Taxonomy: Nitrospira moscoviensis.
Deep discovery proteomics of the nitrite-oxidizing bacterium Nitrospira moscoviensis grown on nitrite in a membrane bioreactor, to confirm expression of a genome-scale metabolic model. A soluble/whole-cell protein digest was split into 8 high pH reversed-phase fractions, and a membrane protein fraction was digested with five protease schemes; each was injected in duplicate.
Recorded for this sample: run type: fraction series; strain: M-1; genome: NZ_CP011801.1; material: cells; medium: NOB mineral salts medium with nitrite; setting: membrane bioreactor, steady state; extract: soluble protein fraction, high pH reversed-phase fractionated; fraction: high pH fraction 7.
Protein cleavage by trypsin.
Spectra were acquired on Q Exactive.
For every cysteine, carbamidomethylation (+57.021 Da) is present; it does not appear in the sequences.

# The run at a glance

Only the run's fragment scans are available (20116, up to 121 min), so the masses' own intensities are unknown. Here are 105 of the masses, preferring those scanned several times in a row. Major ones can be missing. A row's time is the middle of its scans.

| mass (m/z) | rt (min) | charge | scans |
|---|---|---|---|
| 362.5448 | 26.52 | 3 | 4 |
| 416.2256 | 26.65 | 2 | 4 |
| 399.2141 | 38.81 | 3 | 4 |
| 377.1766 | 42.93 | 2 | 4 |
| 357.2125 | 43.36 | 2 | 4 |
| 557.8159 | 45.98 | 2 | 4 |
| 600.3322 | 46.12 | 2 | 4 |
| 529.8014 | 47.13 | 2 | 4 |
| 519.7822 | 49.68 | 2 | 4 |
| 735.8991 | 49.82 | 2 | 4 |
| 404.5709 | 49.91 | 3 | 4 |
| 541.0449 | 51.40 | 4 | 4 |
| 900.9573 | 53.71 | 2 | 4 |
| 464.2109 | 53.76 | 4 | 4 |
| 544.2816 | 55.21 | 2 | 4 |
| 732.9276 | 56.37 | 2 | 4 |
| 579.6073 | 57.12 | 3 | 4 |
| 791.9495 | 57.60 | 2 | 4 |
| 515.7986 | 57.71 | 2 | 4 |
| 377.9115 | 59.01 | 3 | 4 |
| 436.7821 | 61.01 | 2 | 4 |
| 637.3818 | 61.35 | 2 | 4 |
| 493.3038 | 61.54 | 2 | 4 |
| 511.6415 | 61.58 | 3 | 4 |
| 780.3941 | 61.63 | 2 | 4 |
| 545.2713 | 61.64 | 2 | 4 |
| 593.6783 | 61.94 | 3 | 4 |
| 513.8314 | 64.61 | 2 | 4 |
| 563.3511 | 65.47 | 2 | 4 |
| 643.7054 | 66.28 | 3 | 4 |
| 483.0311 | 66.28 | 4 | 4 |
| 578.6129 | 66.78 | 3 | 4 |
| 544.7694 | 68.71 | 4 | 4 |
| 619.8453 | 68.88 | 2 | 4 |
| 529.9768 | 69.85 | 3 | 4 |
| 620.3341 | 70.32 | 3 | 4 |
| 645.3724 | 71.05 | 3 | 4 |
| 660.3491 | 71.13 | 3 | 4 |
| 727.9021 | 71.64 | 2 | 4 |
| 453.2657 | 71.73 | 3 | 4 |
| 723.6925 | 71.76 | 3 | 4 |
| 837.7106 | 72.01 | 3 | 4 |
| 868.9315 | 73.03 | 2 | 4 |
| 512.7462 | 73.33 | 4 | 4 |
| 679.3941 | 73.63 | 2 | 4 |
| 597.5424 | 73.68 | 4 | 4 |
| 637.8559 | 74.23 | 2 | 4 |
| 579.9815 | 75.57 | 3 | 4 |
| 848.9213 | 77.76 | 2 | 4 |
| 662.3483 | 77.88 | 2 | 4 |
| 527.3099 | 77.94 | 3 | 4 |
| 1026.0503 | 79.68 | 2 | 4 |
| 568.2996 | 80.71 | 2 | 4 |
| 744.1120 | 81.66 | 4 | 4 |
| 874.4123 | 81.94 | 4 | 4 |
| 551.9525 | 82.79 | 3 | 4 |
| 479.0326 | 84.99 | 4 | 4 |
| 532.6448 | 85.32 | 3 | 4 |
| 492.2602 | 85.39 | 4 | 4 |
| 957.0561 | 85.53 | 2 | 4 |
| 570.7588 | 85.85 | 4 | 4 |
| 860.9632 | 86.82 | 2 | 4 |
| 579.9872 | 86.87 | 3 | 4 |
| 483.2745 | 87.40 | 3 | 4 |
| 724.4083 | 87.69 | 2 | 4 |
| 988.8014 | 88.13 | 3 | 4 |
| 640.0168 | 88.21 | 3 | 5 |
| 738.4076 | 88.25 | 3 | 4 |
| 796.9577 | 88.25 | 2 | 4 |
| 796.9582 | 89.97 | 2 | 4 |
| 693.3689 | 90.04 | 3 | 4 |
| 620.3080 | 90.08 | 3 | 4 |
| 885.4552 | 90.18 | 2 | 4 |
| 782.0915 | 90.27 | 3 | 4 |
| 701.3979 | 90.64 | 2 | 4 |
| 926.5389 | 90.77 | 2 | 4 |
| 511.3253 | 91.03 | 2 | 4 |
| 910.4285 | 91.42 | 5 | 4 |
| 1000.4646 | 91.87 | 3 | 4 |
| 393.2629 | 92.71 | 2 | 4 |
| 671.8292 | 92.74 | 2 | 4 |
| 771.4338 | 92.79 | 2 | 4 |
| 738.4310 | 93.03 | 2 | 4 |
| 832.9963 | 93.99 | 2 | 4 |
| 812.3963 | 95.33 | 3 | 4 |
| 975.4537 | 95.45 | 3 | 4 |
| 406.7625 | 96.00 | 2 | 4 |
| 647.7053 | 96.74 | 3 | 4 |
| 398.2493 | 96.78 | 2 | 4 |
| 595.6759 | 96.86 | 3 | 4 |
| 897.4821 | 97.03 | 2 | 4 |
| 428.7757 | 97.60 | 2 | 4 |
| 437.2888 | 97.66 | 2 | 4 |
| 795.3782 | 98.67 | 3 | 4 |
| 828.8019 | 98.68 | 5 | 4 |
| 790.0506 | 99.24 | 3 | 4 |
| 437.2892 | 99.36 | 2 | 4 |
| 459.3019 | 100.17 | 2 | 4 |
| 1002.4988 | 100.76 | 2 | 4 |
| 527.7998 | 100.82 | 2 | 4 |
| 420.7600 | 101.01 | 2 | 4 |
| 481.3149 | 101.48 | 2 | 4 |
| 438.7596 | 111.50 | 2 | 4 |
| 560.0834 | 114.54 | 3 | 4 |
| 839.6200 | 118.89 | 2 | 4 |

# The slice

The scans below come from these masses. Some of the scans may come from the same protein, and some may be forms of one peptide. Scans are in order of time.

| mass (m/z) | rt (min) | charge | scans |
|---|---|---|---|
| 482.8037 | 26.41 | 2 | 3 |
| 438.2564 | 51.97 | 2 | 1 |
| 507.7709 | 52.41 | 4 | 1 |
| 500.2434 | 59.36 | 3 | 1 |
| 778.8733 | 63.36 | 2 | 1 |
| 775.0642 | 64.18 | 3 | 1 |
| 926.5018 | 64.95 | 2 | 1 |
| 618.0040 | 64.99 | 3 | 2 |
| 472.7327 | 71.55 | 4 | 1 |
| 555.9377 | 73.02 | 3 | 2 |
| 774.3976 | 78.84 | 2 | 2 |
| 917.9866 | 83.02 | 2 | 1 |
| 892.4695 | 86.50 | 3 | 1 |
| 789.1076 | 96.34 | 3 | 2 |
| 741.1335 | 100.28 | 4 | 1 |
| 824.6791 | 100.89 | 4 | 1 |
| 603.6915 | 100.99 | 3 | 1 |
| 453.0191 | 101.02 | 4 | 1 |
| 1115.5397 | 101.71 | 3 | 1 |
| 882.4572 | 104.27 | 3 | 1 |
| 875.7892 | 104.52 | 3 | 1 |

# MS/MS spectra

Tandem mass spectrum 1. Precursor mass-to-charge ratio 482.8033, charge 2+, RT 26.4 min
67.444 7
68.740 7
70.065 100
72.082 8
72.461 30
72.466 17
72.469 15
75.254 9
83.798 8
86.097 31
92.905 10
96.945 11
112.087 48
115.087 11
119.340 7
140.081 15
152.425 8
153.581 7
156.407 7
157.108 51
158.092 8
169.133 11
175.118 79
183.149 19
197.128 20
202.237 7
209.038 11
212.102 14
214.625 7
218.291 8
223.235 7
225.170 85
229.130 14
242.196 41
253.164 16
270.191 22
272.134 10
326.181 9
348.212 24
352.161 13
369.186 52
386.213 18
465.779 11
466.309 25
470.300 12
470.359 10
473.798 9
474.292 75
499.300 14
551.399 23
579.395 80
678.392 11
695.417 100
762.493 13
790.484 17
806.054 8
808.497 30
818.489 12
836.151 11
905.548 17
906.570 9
Interpretation: RIPVLPNR
Match confidence: confident
Protein: 4-hydroxy-3-methylbut-2-en-1-yl diphosphate synthase (flavodoxin) (ispG, A0A0K2G879)
Peak assignments:
70.065,imm P
72.082,imm V
86.097,imm L/I
112.087,imm R-17
157.108,y1-18
158.092,y1-17
169.133,int PV-28
175.118,y1
197.128,int PV
212.102,int PN
242.196,a2
253.164,b2-17
270.191,b2
272.134,y2-17
348.212,y6^2+
369.186,y3-17
386.213,y3
466.309,b4
473.798,precursor-18^2+
474.292,precursor-17^2+
499.300,y4
551.399,a5
579.395,b5
678.392,y6-17
695.417,y6
762.493,a7
790.484,b7
808.497,y7

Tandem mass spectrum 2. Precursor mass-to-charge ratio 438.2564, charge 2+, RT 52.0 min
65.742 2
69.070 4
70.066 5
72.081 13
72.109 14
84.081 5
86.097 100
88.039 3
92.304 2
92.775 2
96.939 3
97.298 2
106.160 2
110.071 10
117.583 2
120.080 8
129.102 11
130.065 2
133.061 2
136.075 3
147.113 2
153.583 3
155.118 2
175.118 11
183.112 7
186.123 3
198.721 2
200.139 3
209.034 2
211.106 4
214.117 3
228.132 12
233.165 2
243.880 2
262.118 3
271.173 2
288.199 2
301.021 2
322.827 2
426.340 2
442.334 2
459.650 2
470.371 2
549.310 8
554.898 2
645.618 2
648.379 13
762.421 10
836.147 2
Interpretation: INVNFLR
Match confidence: confident
Protein: Spore protein YkvP/CgeB glycosyl transferase-like domain-containing protein (NITMOv2_3504, A0A0K2GG22)
Peak assignments:
72.081,imm V
86.097,imm L/I
120.080,imm F
175.118,y1
186.123,int NV-28
200.139,a2
211.106,b2-17
214.117,int NV
228.132,b2
262.118,int NF
271.173,y2-17
288.199,y2
549.310,y4
648.379,y5
762.421,y6

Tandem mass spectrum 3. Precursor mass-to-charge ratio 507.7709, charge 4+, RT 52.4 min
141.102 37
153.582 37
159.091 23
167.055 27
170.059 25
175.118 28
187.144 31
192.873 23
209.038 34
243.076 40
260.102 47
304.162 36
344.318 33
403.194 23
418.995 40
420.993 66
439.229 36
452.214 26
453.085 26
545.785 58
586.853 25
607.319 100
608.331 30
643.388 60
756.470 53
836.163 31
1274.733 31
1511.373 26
Interpretation: KHGNSSGVISPMILPAYTR
Match confidence: tentative
Protein: Succinate dehydrogenase/fumarate reductase, flavoprotein subunit (sdhA or nadB, A0A0K2G833), if the peptide is right
Peak assignments:
153.582,b3-17^2+
175.118,y1
304.162,y5^2+
439.229,y3
607.319,y5

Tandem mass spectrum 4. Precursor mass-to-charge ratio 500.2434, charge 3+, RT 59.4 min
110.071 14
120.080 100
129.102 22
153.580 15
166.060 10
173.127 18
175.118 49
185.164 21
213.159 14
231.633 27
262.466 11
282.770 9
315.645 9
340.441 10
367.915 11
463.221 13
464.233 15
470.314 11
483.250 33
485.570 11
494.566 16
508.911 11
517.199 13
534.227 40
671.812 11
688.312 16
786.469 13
Interpretation: RFDDFLNEMRR
Match confidence: fairly confident
Protein: Putative dCTP deaminase (NITMOv2_3786, A0A0K2GHR9)
Peak assignments:
120.080,imm F
175.118,y1
231.633,y3^2+
483.250,y7^2+
494.566,precursor-17^3+
517.199,b4-17
534.227,b4
671.812,y10^2+
688.312,y5-17

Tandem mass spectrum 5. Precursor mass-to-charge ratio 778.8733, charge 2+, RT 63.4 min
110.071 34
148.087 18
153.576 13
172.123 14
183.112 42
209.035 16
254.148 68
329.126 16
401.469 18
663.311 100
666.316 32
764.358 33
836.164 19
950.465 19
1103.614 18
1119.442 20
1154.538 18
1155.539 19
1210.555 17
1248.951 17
Interpretation: LSAMGFSVTPCTTGK
Match confidence: fairly confident
Protein: Putative DNA-binding response regulator in two-component system (yfhA, A0A0K2GCF9)
Peak assignments:
183.112,b2-18
254.148,b3-18
663.311,y6
764.358,y7
950.465,y9
1154.538,y11
1155.539,y11 M+1

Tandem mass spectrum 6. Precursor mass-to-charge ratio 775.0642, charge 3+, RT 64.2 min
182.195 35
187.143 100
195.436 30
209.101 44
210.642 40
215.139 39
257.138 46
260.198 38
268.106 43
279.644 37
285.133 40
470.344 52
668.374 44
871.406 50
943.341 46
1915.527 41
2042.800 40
Interpretation: not identified

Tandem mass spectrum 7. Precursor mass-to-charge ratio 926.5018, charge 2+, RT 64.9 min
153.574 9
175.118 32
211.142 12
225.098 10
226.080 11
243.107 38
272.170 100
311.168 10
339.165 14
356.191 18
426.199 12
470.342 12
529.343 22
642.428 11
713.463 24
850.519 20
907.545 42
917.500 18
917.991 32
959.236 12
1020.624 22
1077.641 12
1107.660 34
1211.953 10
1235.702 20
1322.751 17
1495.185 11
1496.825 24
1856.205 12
Interpretation: QNLSSSQSLGHALGLALR
Match confidence: confident
Protein: Putative Proteasome, alpha subunit (NITMOv2_0804, A0A0K2G8P9)
Peak assignments:
175.118,y1
225.098,b2-18
226.080,b2-17
243.107,b2
339.165,b3-17
356.191,b3
426.199,b4-17
529.343,y5
642.428,y6
713.463,y7
850.519,y8
907.545,y9
917.500,precursor-18^2+
917.991,precursor-17^2+
1020.624,y10
1107.660,y11
1235.702,y12
1322.751,y13
1496.825,y15

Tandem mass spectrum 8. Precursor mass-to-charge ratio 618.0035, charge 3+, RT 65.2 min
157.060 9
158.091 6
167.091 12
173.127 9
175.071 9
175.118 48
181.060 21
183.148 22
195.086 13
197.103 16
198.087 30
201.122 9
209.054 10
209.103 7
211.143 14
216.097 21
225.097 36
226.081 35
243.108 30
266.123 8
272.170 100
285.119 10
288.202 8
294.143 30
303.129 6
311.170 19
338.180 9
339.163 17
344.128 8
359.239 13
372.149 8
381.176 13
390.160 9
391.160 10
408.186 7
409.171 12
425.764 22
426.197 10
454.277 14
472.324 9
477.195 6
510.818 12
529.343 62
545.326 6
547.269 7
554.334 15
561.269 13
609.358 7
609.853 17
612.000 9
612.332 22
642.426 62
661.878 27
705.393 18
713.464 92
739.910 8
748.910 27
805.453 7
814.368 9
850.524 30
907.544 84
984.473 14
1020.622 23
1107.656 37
Same neutral mass as scan 7, at another charge and at about the same time. The peaks in common include that scan's y1, y5, y6, y7, y8, y9, y10 and y11.
Interpretation: QNLSSSQSLGHALGLALR
Match confidence: confident
Protein: Putative Proteasome, alpha subunit (NITMOv2_0804, A0A0K2G8P9)
Peak assignments:
157.060,int SS-18
158.091,y1-17
167.091,int GH-28
173.127,int LS-28
175.071,int SS
175.118,y1
195.086,int GH
198.087,int SQ-18
201.122,int LS
209.103,int HA
216.097,int SQ
225.097,b2-18
226.081,b2-17
243.108,b2
266.123,int GHA
285.119,int SSQ-18
288.202,y2
303.129,int SSQ
338.180,b3-18
339.163,b3-17
359.239,y3
390.160,int SSSQ
425.764,y8^2+
426.197,b4-17
454.277,y9^2+
472.324,y4
510.818,y10^2+
529.343,y5
545.326,y11-18^2+
554.334,y11^2+
561.269,b11-18^2+
609.358,y12-18^2+
609.853,y12-17^2+
612.000,precursor-18^3+
612.332,precursor-17^3+
642.426,y6
661.878,y13^2+
705.393,y14^2+
713.464,y7
739.910,y15-18^2+
748.910,y15^2+
805.453,y16^2+
814.368,b8-18
850.524,y8
907.544,y9
984.473,b10-18
1020.622,y10
1107.656,y11

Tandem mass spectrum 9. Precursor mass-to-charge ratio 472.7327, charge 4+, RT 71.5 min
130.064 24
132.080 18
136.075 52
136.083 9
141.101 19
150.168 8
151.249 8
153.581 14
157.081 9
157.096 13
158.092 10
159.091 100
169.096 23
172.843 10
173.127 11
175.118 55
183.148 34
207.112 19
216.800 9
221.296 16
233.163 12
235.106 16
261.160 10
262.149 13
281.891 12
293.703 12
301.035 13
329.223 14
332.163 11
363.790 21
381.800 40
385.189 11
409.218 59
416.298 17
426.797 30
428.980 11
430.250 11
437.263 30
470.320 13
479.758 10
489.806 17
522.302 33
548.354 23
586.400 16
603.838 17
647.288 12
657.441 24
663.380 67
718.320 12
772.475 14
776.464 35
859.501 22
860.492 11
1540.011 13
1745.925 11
Interpretation: ASDVHHAIDAYWLFSR
Match confidence: fairly confident
Protein: 4-hydroxy-3-methylbut-2-en-1-yl diphosphate synthase (flavodoxin) (ispG, A0A0K2G879)
Peak assignments:
136.075,imm Y
158.092,y1-17
159.091,imm W
175.118,y1
262.149,y2
409.218,y3
522.302,y4
647.288,b6
718.320,b7
Likely interfering peptide: LPSFLSDAGILKR [z=3] - y3 416.298, y5 586.400, y6 657.441, y8 859.501

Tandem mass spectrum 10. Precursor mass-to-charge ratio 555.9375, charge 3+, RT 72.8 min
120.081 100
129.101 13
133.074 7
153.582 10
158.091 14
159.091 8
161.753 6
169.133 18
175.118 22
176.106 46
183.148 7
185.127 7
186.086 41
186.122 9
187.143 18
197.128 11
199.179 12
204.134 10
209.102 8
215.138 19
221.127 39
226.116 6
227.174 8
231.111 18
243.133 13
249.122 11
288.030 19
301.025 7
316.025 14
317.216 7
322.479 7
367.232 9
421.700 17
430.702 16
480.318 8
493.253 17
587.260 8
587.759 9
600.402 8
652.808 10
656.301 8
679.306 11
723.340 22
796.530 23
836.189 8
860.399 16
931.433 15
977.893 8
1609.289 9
Interpretation: FTLLEMAHTEGFNR
Match confidence: confident
Protein: Putative Proteasome, alpha subunit (NITMOv2_0804, A0A0K2G8P9)
Peak assignments:
120.081,imm F
158.091,y1-17
175.118,y1
187.143,int TL-28
197.128,int TL-18
199.179,int LL-28
209.102,int AH
215.138,int TL
221.127,a2
227.174,int LL
231.111,b2-18
243.133,int LE
249.122,b2
421.700,y7-18^2+
430.702,y7^2+
493.253,y4
587.260,y10-18^2+
587.759,y10-18^2+ M+1
652.808,y11^2+
723.340,y6
860.399,y7
931.433,y8

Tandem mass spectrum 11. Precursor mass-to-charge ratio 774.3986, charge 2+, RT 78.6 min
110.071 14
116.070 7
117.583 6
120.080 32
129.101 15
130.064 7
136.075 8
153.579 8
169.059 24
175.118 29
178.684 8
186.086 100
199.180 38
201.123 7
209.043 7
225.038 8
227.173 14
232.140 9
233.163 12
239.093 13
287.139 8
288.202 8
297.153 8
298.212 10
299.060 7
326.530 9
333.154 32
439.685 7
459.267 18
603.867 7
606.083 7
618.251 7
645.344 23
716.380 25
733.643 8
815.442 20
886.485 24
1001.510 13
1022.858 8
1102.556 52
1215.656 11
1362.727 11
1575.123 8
Interpretation: GQFITDAVAWGQVR
Match confidence: confident
Protein: Farnesyl-diphosphate farnesyltransferase (NITMOv2_1134, A0A0K2G9E9)
Peak assignments:
120.080,imm F
169.059,b2-17
175.118,y1
186.086,b2
333.154,b3
459.267,y4
645.344,y5
716.380,y6
815.442,y7
886.485,y8
1001.510,y9
1102.556,y10
1215.656,y11
1362.727,y12

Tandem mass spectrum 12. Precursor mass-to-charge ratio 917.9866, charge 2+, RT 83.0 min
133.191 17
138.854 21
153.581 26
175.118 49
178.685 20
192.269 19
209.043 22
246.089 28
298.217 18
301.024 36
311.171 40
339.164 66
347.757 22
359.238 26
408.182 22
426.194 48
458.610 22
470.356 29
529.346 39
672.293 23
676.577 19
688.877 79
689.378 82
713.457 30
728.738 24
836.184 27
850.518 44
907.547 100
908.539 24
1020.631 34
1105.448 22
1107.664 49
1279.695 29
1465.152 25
Compared with scan 8, this peptide measures about 17.03 Da lighter. Recurring here: that scan's y1, y3, y5, y7, y8, y9, y10 and y11.
Interpretation: [-17.0265]-QNLSSSQSLGHALGLALR
Match confidence: confident
Protein: Putative Proteasome, alpha subunit (NITMOv2_0804, A0A0K2G8P9)
Peak assignments:
175.118,y1
311.171,a3
339.164,b3
359.238,y3
408.182,b4-18
426.194,b4
529.346,y5
713.457,y7
850.518,y8
907.547,y9
1020.631,y10
1107.664,y11

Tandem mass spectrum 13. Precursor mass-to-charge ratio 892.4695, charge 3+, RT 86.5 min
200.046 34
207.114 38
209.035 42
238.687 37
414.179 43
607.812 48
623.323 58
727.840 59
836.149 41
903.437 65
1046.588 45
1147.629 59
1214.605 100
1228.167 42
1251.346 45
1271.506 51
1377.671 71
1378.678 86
Interpretation: FGIDISKDPVLIYPTLHYQN[+0.9840]GGVK
Match confidence: tentative
Competing matches: FGIDISKDPVLIYPTLHYQ[+0.9840]NGGVK [doubtful]
The fragments leave the site open.
Protein: Succinate dehydrogenase/fumarate reductase, flavoprotein subunit (sdhA or nadB, A0A0K2G833), if the peptide is right
Peak assignments (best match):
607.812,y11^2+
903.437,y8
1214.605,y11
1377.671,y12
1378.678,y12 M+1

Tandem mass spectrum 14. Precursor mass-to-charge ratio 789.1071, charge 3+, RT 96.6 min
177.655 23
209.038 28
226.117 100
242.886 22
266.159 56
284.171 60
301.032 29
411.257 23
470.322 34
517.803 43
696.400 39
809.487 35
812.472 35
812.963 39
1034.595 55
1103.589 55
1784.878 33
Interpretation: VKDLVQLLDGSYPQIGELIHK
Match confidence: tentative
Protein: Molybdopterin synthase catalytic subunit (NITMOv2_1438, A0A0K2GA93), if the peptide is right
Peak assignments:
266.159,y2-18
284.171,y2
517.803,y9^2+
696.400,y6
809.487,y7
1034.595,y9

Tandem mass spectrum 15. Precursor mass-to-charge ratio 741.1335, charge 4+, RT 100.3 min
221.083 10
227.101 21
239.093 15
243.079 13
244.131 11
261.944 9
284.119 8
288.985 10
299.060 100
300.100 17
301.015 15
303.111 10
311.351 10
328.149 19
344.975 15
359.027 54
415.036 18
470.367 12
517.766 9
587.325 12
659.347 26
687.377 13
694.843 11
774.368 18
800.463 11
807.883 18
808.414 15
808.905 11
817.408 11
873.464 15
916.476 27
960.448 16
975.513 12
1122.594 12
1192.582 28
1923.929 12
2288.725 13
Interpretation: SKGPFVALNCAAIPETLFESELFGHVK
Match confidence: tentative
Protein: Putative DNA-binding response regulator in two-component system (yfhA, A0A0K2GCF9), if the peptide is right
Peak assignments:
587.325,y5
687.377,b7
800.463,b8
808.414,y14-17^2+
873.464,y15^2+
916.476,y8
1192.582,y10

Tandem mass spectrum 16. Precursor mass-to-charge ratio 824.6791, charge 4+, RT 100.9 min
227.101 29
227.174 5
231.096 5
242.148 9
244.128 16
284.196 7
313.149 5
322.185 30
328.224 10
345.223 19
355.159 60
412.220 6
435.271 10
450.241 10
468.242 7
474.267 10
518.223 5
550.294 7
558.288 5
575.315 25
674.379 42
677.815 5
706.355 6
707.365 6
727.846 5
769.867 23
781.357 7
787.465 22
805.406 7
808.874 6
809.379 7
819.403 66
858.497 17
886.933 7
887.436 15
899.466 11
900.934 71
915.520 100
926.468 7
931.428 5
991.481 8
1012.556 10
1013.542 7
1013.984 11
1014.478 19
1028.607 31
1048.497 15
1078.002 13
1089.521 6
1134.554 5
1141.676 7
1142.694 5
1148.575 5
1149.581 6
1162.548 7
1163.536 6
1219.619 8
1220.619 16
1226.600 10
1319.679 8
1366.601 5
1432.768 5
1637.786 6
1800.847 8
Interpretation: LAHIDTFQYHPSGAVYPEQLIGALVTEGIR
Match confidence: confident
Protein: Succinate dehydrogenase/fumarate reductase, flavoprotein subunit (sdhA or nadB, A0A0K2G833)
Peak assignments:
227.101,int PE
227.174,int LI
231.096,int TE
242.148,int QL
284.196,int LIG
313.149,int PSGA
322.185,b3
345.223,y3
355.159,int PEQ
412.220,int PSGAV
435.271,b4
468.242,int PEQL
474.267,y4
518.223,int YPEQ
550.294,b5
558.288,y5-17
575.315,y5
674.379,y6
769.867,b14^2+
787.465,y7
819.403,b15^2+
858.497,y8
900.934,b16^2+
915.520,y9
926.468,b8
1013.984,b18^2+
1014.478,b18^2+ M+1
1028.607,y10
1078.002,b19^2+
1089.521,b9
1134.554,b20^2+
1141.676,y11
1219.619,b22^2+
1226.600,b10
1637.786,b15
1800.847,b16

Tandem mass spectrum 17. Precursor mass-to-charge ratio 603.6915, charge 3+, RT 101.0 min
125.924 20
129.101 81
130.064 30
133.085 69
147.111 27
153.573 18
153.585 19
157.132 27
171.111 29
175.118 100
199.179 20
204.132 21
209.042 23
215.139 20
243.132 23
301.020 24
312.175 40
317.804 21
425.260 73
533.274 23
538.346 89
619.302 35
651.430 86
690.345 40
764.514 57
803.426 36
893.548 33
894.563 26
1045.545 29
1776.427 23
Interpretation: ALKDFDILELLIIHR
Match confidence: confident
Protein: Molybdopterin synthase catalytic subunit (NITMOv2_1438, A0A0K2GA93)
Peak assignments:
157.132,a2
175.118,y1
215.139,int LE-28
243.132,int LE
312.175,y2
425.260,y3
538.346,y4
651.430,y5
690.345,b6
764.514,y6
803.426,b7
893.548,y7
1045.545,b9

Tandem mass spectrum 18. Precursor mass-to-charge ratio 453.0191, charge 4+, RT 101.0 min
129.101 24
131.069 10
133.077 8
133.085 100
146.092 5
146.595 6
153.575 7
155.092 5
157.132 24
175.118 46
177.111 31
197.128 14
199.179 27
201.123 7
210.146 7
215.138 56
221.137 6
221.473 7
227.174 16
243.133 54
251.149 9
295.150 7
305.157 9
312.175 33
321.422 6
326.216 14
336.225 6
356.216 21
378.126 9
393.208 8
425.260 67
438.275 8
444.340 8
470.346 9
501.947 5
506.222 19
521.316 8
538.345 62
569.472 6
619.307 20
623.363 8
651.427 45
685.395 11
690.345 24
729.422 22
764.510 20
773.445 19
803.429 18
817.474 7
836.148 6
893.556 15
Same neutral mass as scan 17, in a different charge state and at about the same time. Recurring here: scan 17's b7, y1, y2, y3, y4, y5, y6 and y7.
Interpretation: ALKDFDILELLIIHR
Match confidence: confident
Protein: Molybdopterin synthase catalytic subunit (NITMOv2_1438, A0A0K2GA93)
Peak assignments:
157.132,a2
175.118,y1
199.179,int IL-28
215.138,int LE-28
227.174,int IL
243.133,int LE
251.149,int IH
295.150,y2-17
312.175,y2
326.216,y5^2+
356.216,int ILE
378.126,int DFD
393.208,b7-18^2+
425.260,y3
438.275,y7-18^2+
506.222,int KDFD
521.316,y4-17
538.345,y4
651.427,y5
690.345,b6
764.510,y6
803.429,b7
893.556,y7

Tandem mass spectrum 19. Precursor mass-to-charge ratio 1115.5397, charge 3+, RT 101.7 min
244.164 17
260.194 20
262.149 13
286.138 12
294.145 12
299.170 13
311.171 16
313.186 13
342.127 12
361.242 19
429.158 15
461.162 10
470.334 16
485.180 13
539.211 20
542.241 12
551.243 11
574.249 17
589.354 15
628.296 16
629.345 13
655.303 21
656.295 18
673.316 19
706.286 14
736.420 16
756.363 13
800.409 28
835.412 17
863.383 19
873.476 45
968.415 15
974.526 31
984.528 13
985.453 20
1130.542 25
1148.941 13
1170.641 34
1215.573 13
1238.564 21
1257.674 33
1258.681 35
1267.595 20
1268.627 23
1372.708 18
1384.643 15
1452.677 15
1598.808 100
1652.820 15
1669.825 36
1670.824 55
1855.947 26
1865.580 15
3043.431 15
Interpretation: LGDSNSVMAQGGMQISVAPEDSPVTHFLDTLK
Match confidence: fairly confident
Protein: Succinate dehydrogenase/fumarate reductase, flavoprotein subunit (sdhA or nadB, A0A0K2G833)
Peak assignments:
260.194,y2
286.138,b3
342.127,int PED
361.242,y3
429.158,int PEDS
574.249,b6
589.354,y5
629.345,y11^2+
655.303,b7-18
656.295,b7-17
673.316,b7
736.420,y6
835.412,y15^2+
873.476,y7
974.526,y8
985.453,b10-18
1170.641,y10
1257.674,y11
1258.681,y11 M+1
1372.708,y12
1598.808,y14
1652.820,y15-17
1669.825,y15
1670.824,y15 M+1
1855.947,y17

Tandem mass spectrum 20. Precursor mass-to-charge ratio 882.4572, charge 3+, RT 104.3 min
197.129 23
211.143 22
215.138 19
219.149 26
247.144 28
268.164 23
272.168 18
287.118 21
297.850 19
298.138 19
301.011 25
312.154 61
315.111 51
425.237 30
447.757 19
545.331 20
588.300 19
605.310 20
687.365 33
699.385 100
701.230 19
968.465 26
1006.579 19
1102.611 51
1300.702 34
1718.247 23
Interpretation: FVPVDIYVPGCPPTPEALFDGILK with an M+1 precursor
Match confidence: tentative
Protein: NADH-quinone oxidoreductase subunit B (nuoB, A0A0K2G6K9), if the peptide is right
Peak assignments:
219.149,a2
247.144,b2
298.138,int PEA
312.154,int PVD
315.111,int PGC
425.237,int PVDI
545.331,y5
588.300,int PVDIY
687.365,int PVDIYV
699.385,y13^2+
1102.611,y10
1300.702,y12

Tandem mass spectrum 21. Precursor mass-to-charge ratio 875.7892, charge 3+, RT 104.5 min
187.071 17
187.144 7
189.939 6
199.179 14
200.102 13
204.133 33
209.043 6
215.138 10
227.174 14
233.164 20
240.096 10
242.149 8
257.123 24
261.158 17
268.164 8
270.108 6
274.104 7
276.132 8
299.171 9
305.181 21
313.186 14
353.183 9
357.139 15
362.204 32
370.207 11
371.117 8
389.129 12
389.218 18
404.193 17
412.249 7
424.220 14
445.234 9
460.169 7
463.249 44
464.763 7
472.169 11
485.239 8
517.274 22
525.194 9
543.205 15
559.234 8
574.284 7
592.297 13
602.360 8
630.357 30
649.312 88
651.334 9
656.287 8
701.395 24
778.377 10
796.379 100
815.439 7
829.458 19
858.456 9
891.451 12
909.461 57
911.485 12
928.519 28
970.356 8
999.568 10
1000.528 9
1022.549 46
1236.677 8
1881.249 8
Interpretation: LFQQIAQVADSDATILLFGETGTGK with an M+2 precursor
Match confidence: confident
Protein: Putative DNA-binding response regulator in two-component system (yfhA, A0A0K2GCF9)
Peak assignments:
187.071,int AD
187.144,int TI-28
199.179,int IL-28
200.102,int AQ
204.133,y2
215.138,int TI
227.174,int IL
233.164,a2
242.149,int QI
257.123,int QQ
261.158,b2
274.104,int ADS
276.132,int FQ
299.171,int AQV
305.181,y3
313.186,int QIA
362.204,y4
370.207,int QQI
389.129,int ADSD
389.218,b3
404.193,int FQQ
445.234,y5-18
463.249,y5
517.274,b4
574.284,y6-18
592.297,y6
602.360,a5
630.357,b5
649.312,y7
701.395,b6
778.377,y8-18
796.379,y8
829.458,b7
891.451,y9-18
909.461,y9
911.485,b8-17
928.519,b8
999.568,b9
1022.549,y10
1236.677,y12

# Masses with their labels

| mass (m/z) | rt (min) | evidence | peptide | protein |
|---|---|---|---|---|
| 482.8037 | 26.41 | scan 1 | RIPVLPNR | ispG |
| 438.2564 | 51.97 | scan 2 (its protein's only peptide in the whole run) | INVNFLR | Spore protein YkvP/CgeB glycosyl transferase-like domain-containing protein (A0A0K2GG22) (rests on one peptide) |
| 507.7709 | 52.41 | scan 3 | KHGNSSGVISPMILPAYTR (uncertain) | sdhA or nadB, if the peptide is right |
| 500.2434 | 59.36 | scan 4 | RFDDFLNEMRR | Putative dCTP deaminase (A0A0K2GHR9) |
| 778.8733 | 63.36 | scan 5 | LSAMGFSVTPCTTGK | yfhA |
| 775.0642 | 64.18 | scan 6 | unassigned | - |
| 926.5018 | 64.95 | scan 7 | QNLSSSQSLGHALGLALR | Putative Proteasome, alpha subunit (A0A0K2G8P9) |
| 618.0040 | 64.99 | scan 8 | QNLSSSQSLGHALGLALR | Putative Proteasome, alpha subunit (A0A0K2G8P9) |
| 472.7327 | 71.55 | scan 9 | ASDVHHAIDAYWLFSR | ispG |
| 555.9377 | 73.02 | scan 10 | FTLLEMAHTEGFNR | Putative Proteasome, alpha subunit (A0A0K2G8P9) |
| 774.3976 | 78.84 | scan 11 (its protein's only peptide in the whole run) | GQFITDAVAWGQVR | Farnesyl-diphosphate farnesyltransferase (A0A0K2G9E9) (rests on one peptide) |
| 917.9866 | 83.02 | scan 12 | [-17.0265]-QNLSSSQSLGHALGLALR | Putative Proteasome, alpha subunit (A0A0K2G8P9) |
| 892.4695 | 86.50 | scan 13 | FGIDISKDPVLIYPTLHYQN[+0.9840]GGVK (uncertain) | sdhA or nadB, if the peptide is right |
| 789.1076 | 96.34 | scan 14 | VKDLVQLLDGSYPQIGELIHK (uncertain) | Molybdopterin synthase catalytic subunit (A0A0K2GA93), if the peptide is right |
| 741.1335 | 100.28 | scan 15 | SKGPFVALNCAAIPETLFESELFGHVK (uncertain) | yfhA, if the peptide is right |
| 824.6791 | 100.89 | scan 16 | LAHIDTFQYHPSGAVYPEQLIGALVTEGIR | sdhA or nadB |
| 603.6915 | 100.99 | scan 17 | ALKDFDILELLIIHR | Molybdopterin synthase catalytic subunit (A0A0K2GA93) |
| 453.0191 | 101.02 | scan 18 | ALKDFDILELLIIHR | Molybdopterin synthase catalytic subunit (A0A0K2GA93) |
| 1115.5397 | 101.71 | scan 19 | LGDSNSVMAQGGMQISVAPEDSPVTHFLDTLK | sdhA or nadB |
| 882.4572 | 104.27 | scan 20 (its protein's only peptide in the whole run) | FVPVDIYVPGCPPTPEALFDGILK with an M+1 precursor (uncertain) | nuoB, if the peptide is right (rests on one peptide) |
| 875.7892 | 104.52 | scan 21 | LFQQIAQVADSDATILLFGETGTGK with an M+2 precursor | yfhA |

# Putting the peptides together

- Scans 1 and 9: 2 peptides of 4-hydroxy-3-methylbut-2-en-1-yl diphosphate synthase (flavodoxin) (ispG, A0A0K2G879). These scans cover residues 177-192 and 387-394 of its 394 residues.
- Scans 5 and 21: 2 peptides of Putative DNA-binding response regulator in two-component system (yfhA, A0A0K2GCF9). These scans cover residues 23-37 and 154-178 of its 474 residues. Scan 15 may belong here too.
- Scans 7, 8, 10 and 12: 2 peptides of Putative Proteasome, alpha subunit (NITMOv2_0804, A0A0K2G8P9). These scans cover residues 73-86 and 169-186 of its 272 residues.
- Scans 16 and 19: 2 peptides of Succinate dehydrogenase/fumarate reductase, flavoprotein subunit (sdhA or nadB, A0A0K2G833). These scans cover residues 118-149 and 304-333 of its 527 residues. Scans 3 and 13 may belong here too.